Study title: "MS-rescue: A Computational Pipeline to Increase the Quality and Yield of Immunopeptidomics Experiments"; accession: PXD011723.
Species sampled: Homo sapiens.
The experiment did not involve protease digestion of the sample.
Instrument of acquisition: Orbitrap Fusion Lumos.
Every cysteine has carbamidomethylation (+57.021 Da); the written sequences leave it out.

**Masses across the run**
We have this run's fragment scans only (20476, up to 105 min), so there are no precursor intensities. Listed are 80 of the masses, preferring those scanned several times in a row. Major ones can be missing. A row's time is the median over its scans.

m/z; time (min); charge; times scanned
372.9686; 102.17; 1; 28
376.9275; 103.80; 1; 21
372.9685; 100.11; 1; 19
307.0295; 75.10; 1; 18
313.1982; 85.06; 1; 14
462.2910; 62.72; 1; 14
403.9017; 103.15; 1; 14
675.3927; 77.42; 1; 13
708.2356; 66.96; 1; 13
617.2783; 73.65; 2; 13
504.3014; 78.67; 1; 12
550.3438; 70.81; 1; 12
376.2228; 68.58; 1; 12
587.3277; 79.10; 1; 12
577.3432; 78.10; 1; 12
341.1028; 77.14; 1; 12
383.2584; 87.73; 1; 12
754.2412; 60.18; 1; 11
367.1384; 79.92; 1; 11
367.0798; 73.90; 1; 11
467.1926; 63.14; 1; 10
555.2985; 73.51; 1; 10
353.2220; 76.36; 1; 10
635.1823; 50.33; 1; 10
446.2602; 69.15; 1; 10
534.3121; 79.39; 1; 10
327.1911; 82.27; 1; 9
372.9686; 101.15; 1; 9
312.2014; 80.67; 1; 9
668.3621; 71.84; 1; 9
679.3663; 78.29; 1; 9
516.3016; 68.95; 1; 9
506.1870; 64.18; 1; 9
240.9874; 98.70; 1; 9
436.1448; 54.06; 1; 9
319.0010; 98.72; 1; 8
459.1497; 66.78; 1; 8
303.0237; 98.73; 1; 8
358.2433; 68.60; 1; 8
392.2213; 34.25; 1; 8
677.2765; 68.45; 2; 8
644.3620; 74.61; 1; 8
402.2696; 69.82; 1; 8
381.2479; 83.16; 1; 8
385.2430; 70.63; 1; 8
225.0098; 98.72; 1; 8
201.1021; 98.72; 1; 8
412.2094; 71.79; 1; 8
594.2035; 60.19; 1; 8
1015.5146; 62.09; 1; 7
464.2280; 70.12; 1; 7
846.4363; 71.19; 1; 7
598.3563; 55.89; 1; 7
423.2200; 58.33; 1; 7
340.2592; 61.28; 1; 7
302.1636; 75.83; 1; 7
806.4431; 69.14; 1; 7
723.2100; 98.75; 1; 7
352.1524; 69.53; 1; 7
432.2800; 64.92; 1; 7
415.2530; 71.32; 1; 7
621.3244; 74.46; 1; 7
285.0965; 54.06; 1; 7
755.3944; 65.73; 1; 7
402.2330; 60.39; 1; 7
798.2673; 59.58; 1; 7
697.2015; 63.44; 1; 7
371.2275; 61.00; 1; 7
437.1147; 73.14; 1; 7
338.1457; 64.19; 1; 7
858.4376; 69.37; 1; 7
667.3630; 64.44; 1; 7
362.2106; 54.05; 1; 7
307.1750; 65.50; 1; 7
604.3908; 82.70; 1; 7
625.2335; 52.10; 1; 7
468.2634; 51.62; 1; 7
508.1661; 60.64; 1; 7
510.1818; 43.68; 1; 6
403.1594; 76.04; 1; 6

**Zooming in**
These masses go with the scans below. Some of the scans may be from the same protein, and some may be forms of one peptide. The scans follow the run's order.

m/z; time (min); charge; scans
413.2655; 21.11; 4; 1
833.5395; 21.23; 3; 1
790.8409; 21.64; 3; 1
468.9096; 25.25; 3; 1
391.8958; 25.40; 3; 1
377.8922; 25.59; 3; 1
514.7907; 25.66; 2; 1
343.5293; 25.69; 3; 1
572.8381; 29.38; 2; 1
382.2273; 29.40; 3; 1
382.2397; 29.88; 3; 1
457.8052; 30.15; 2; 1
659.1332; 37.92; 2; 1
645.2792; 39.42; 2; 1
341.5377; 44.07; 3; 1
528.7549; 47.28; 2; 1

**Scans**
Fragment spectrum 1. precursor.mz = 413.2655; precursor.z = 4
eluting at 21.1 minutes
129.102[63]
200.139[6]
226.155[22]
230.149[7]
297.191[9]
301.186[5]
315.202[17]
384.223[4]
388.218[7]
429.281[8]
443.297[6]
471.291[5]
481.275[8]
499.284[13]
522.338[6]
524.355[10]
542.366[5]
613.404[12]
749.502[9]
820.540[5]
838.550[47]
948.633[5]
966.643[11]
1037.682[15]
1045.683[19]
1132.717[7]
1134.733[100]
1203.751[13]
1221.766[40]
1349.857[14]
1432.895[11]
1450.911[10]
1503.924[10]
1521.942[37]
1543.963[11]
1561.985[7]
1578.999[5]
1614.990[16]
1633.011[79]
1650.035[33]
Putative peptide: KATKSPAKPKAVKPKA - 0.99
Peak labels: 1134.733: y11, 838.550: y8, 1221.766: y12, 1521.942: y15, 1650.035: p, 226.155: int KP, 315.202: y3, 1037.682: y10, 1349.857: y13, 499.284: b5-NH3, 1203.751: y12-H2O, 613.404: y6, 1432.895: b14, 1543.963: b15-NH3, 966.643: y9, 524.355: int PKAVK, 1450.911: y14, 1503.924: y15-H2O, 297.191: y3-H2O, 429.281: b4, 388.218: int ATKS, 230.149: int TK, 443.297: y4, 522.338: int PAKPK, 200.139: b2, 542.366: y5, 301.186: b3, 384.223: int KSPA

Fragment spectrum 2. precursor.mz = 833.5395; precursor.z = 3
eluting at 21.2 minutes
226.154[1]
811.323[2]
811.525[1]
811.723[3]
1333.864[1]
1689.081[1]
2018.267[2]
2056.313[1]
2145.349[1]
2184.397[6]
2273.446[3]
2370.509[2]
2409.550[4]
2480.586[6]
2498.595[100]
Putative peptide: KPKKATKSPAKPKAVKPKAAKPKA - 0.90
Peak labels: 2498.595: p, 2184.397: b21, 2409.550: b23, 2273.446: y22, 2370.509: y23, 1333.864: y13, 226.154: b2, 2056.313: b20, 2145.349: y21, 1689.081: b16

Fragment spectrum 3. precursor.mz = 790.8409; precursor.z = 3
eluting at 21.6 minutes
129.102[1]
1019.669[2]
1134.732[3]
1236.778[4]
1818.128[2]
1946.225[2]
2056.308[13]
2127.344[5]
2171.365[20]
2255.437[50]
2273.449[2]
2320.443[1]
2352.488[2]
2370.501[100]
Putative peptide: AKPKKATKSPAKPKAVKPKAAKP - 0.90
Peak labels: 2370.501: p, 2255.437: b22, 2171.365: y21, 2056.308: b20, 2127.344: b21, 1236.778: b12, 1134.732: y11, 1946.225: y19, 1818.128: y18

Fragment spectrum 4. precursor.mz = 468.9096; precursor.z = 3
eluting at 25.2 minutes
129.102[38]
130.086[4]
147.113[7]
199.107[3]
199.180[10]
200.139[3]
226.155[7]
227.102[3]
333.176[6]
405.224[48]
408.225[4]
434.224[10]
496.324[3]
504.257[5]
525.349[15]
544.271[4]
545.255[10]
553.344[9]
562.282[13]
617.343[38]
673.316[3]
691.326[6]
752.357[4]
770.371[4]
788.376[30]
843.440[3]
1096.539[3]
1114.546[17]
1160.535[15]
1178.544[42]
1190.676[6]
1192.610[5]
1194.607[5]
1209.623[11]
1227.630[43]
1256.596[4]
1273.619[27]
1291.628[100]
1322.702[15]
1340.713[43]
Putative peptide: IIRSM[Oxidation]PEQTGEK - 0.99
Peak labels: 1291.628: y11, 1227.630: y11-CH4SO, 1178.544: y10, 129.102: y1-H2O, 617.343: b5, 788.376: y7, 1273.619: y11-H2O, 1114.546: y10-CH4SO, 1160.535: y10-H2O, 562.282: y5, 434.224: y4, 545.255: y5-NH3, 199.180: a2, 553.344: b5-CH4SO, 147.113: y1, 333.176: y3, 691.326: y6, 504.257: int IRSM[Oxidation], 1194.607: b11-CH4SO, 544.271: y5-H2O, 130.086: y1-NH3, 770.371: y7-H2O, 227.102: int PE, 673.316: y6-H2O, 199.107: int PE-CO, 843.440: b7

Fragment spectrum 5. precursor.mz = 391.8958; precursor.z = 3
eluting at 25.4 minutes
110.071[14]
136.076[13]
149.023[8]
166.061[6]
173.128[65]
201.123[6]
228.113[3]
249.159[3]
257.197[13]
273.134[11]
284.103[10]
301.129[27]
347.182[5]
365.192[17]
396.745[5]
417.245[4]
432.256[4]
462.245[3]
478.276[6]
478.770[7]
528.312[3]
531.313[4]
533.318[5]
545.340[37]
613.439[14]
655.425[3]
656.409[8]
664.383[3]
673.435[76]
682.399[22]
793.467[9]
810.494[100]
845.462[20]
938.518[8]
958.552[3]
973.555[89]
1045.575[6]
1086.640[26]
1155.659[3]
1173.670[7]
Putative peptide: SLYHKLREK - 0.99
Peak labels: 810.494: y6, 973.555: y7, 673.435: y5, 173.128: a2, 545.340: y4, 301.129: int YH, 1086.640: y8, 110.071: imm(H), 136.076: imm(Y), 273.134: int YH-CO, 793.467: y6-NH3, 656.409: y5-NH3, 1173.670: p, 478.770: y7-NH3++, 478.276: y7-H2O++, 201.123: b2, 396.745: y6-H2O++, 432.256: y3, 528.312: y4-NH3, 655.425: y5-H2O

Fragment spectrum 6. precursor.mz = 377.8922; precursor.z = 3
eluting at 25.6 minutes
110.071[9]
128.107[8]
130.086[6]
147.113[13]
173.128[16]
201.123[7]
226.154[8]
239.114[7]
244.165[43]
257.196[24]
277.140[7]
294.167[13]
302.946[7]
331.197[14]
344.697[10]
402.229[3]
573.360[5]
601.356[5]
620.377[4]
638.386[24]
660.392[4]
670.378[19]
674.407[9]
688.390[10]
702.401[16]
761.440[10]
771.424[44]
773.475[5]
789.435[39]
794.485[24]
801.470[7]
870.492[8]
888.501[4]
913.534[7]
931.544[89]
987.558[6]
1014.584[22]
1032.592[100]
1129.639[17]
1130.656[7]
Putative peptide: VTHRPPLSPK - 0.99
Peak labels: 1032.592: y9, 931.544: y8, 244.165: y2, 794.485: y7, 638.386: y6, 1014.584: y9-H2O, 670.378: b6-H2O, 173.128: a2, 331.197: y3, 294.167: int HR, 147.113: y1, 688.390: b6, 344.697: b6++, 110.071: imm(H), 870.492: b8-H2O, 226.154: y2-H2O, 913.534: y8-H2O, 239.114: int TH, 801.470: b7, 201.123: b2, 130.086: y1-NH3, 773.475: a7, 888.501: b8, 660.392: a6, 620.377: y6-H2O

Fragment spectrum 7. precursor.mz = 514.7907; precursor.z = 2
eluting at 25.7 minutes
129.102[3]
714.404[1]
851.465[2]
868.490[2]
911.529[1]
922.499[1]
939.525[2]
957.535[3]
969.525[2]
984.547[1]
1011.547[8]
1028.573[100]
Putative peptide: RVRFATHAA - 0.90
Peak labels: 1028.573: p, 939.525: b8, 868.490: b7, 851.465: b7-NH3, 922.499: b8-NH3, 714.404: b6-NH3, 911.529: a8

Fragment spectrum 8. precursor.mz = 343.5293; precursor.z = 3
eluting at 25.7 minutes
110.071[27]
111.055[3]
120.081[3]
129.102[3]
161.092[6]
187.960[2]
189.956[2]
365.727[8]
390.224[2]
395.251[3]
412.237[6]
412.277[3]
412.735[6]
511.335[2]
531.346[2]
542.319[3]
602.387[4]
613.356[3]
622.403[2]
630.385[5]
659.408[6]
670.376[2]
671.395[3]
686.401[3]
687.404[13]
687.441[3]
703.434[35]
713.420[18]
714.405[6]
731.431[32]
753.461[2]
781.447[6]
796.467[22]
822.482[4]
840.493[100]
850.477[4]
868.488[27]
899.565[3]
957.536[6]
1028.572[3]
Putative peptide: RVRFATHAA - 0.98
Peak labels: 840.493: a7, 703.434: a6, 731.431: b6, 110.071: imm(H), 868.488: b7, 713.420: b6-H2O, 161.092: y2, 714.405: b6-NH3, 630.385: b5, 602.387: a5, 850.477: b7-H2O, 542.319: b4-NH3, 412.277: b3, 1028.572: p, 120.081: b2-NH3++, 613.356: b5-NH3, 395.251: b3-NH3

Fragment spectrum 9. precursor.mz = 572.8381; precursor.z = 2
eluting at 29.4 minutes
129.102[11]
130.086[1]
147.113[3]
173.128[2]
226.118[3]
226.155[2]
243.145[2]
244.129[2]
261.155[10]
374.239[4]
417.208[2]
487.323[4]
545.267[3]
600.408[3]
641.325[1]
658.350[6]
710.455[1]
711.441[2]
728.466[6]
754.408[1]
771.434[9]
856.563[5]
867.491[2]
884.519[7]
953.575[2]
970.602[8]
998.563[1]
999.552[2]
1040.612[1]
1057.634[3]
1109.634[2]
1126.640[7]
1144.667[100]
Putative peptide: SSNKQILINK - 0.99
Peak labels: 1144.667: p, 129.102: y1-H2O, 261.155: y2, 771.434: b7, 970.602: y8, 884.519: b8, 728.466: y6, 658.350: b6, 856.563: y7, 374.239: y3, 487.323: y4, 1057.634: y9, 600.408: y5, 147.113: y1, 545.267: b5, 244.129: y2-NH3, 953.575: y8-NH3, 243.145: y2-H2O, 867.491: b8-NH3, 711.441: y6-NH3, 417.208: b4, 754.408: b7-NH3, 998.563: b9, 641.325: b6-NH3, 1040.612: y9-NH3, 130.086: y1-NH3

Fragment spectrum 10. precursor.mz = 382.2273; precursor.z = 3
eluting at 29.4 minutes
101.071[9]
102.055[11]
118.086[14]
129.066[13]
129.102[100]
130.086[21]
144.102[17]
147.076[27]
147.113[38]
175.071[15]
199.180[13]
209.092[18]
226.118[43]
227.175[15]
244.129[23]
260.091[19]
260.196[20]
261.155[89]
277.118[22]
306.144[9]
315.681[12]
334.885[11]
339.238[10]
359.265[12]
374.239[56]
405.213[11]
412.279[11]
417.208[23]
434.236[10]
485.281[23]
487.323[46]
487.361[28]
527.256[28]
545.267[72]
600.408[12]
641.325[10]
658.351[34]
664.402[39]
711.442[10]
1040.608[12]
Same neutral mass as scan 9, at another charge and at about the same time. Recurring here: scan 9's b4, b5, b6, y1, y2, y3, y4 and y5.
Putative peptide: SSNKQILINK - 0.99
Peak labels: 129.102: y1-H2O, 261.155: y2, 545.267: b5, 374.239: y3, 487.323: y4, 147.113: y1, 658.351: b6, 527.256: b5-H2O, 147.076: a2, 417.208: b4, 244.129: y2-NH3, 130.086: y1-NH3, 227.175: int IL, 175.071: b2, 199.180: int IL-CO, 600.408: y5, 1040.608: y9-NH3, 641.325: b6-NH3, 711.442: y6-NH3, 101.071: imm(Q)

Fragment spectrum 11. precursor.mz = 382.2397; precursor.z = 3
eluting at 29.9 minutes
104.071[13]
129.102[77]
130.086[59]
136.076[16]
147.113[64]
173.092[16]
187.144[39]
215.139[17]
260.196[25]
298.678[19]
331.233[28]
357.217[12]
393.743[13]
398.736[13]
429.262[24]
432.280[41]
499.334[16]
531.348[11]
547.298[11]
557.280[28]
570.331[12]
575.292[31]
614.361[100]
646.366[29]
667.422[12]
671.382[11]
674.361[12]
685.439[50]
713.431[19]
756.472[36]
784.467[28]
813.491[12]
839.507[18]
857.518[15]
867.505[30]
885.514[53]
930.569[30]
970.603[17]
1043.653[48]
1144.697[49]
Putative peptide: TLRKDVTALK - 0.99
Peak labels: 614.361: b5, 129.102: y1-H2O, 147.113: y1, 130.086: y1-NH3, 885.514: b8, 685.439: a6, 1144.697: p, 1043.653: y9, 432.280: y4, 187.144: a2, 930.569: y8, 867.505: b8-H2O, 331.233: y3, 260.196: y2, 298.678: b5-H2O++, 713.431: b6, 215.139: b2, 499.334: b4, 173.092: int TA, 857.518: a8, 398.736: b7-H2O++, 357.217: b6++, 531.348: y5

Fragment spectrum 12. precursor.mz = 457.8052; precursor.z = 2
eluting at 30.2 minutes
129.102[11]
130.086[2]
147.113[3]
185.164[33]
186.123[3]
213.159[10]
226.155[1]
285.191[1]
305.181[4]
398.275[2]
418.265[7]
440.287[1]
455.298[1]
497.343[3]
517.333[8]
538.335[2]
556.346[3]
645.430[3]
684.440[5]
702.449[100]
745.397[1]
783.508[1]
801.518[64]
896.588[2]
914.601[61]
Putative peptide: IVGKVIGTK - 0.99
Peak labels: 702.449: y7, 801.518: y8, 914.601: p, 185.164: a2, 129.102: y1-H2O, 213.159: b2, 517.333: y5, 418.265: y4, 684.440: y7-H2O, 305.181: y3, 186.123: int GK, 147.113: y1, 497.343: b5, 645.430: y6, 398.275: b4, 130.086: y1-NH3, 783.508: y8-H2O, 285.191: int VGK

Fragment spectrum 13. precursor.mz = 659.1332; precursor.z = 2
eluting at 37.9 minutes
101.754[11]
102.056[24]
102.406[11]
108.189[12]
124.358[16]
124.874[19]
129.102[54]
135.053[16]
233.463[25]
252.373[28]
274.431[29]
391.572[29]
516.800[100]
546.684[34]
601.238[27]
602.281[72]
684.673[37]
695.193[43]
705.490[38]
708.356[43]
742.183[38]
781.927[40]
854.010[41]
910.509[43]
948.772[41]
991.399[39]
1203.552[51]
Putative peptide: none found

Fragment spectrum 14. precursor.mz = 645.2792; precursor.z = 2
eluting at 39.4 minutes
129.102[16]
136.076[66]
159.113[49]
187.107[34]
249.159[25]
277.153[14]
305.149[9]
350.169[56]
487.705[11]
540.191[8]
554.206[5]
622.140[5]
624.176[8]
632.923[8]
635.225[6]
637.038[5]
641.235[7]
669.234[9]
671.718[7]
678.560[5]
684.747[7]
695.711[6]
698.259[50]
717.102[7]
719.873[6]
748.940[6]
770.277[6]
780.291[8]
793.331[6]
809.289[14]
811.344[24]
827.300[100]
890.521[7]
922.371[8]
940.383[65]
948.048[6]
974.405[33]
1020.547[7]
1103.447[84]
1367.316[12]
Putative peptide: VSYEM[Oxidation]YQWPA - 0.75
Peak labels: 1103.447: b8, 136.076: imm(Y), 940.383: y7, 350.169: b3, 159.113: a2, 187.107: b2, 811.344: y6, 922.371: y7-H2O

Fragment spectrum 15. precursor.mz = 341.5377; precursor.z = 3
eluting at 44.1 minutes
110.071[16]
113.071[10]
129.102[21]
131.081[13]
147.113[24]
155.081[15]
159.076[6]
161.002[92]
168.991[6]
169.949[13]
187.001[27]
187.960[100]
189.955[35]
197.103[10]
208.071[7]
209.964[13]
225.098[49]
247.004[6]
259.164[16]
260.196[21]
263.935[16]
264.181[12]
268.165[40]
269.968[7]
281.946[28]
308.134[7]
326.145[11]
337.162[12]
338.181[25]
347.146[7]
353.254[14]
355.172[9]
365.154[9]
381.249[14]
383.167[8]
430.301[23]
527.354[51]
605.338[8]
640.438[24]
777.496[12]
Putative peptide: GTSHLPGLLK - 0.99
Peak labels: 527.354: y5, 268.165: int LPG, 338.181: int SHL, 147.113: y1, 640.438: y6, 430.301: y4, 129.102: y1-H2O, 260.196: y2, 110.071: imm(H), 381.249: int LPGL, 131.081: a2, 264.181: y5++, 777.496: y7, 326.145: int TSH, 355.172: a4, 365.154: b4-H2O, 383.167: b4, 308.134: int TSH-H2O, 159.076: b2

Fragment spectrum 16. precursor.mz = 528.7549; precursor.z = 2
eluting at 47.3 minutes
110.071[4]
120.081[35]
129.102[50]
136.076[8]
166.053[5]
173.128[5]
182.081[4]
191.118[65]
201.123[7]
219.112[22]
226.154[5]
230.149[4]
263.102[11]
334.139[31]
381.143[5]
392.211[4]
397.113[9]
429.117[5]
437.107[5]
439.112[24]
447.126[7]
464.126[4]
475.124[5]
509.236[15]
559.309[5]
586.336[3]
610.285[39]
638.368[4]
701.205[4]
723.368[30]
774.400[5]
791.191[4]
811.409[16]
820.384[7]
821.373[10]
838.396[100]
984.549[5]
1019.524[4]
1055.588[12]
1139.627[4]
Putative peptide: AFDLTKTNM[Oxidation] - 0.99
Peak labels: 838.396: y7, 191.118: a2, 610.285: y5, 120.081: imm(F), 334.139: b3, 723.368: y6, 219.112: b2, 509.236: y4, 263.102: int FD, 821.373: y7-NH3, 820.384: y7-H2O, 381.143: y3, 166.053: y1, 774.400: y7-CH4SO, 230.149: int TK

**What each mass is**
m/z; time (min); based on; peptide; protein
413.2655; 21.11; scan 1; KATKSPAKPKAVKPKA; H1-5
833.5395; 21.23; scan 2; KPKKATKSPAKPKAVKPKAAKPKA; H1-5
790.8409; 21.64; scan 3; AKPKKATKSPAKPKAVKPKAAKP; H1-5
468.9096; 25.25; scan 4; IIRSM[Oxidation]PEQTGEK; RPL30
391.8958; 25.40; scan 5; SLYHKLREK; DHCR24
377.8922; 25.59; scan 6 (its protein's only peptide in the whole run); VTHRPPLSPK; RAVER1 (rests on one peptide)
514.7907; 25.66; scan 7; RVRFATHAA; SFPQ
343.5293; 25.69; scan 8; RVRFATHAA; SFPQ
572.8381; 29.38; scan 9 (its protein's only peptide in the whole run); SSNKQILINK; RBBP8 (rests on one peptide)
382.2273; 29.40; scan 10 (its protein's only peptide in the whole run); SSNKQILINK; RBBP8 (rests on one peptide)
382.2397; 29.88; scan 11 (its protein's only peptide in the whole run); TLRKDVTALK; MLX (rests on one peptide)
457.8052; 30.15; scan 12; IVGKVIGTK; MRPS17
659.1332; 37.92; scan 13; unlabelled; -
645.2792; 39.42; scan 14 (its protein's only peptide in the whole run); VSYEM[Oxidation]YQWPA (uncertain); B3GNT5, if the peptide is right (rests on one peptide)
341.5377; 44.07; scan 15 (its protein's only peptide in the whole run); GTSHLPGLLK; TROAP (rests on one peptide)
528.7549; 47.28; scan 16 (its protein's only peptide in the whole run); AFDLTKTNM[Oxidation]; NAA40 (rests on one peptide)

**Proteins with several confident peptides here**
- Scans 1, 2 and 3: 3 peptides of Histone H1.5 (H1-5, P16401). These scans cover residues 181-205 of its 226 residues.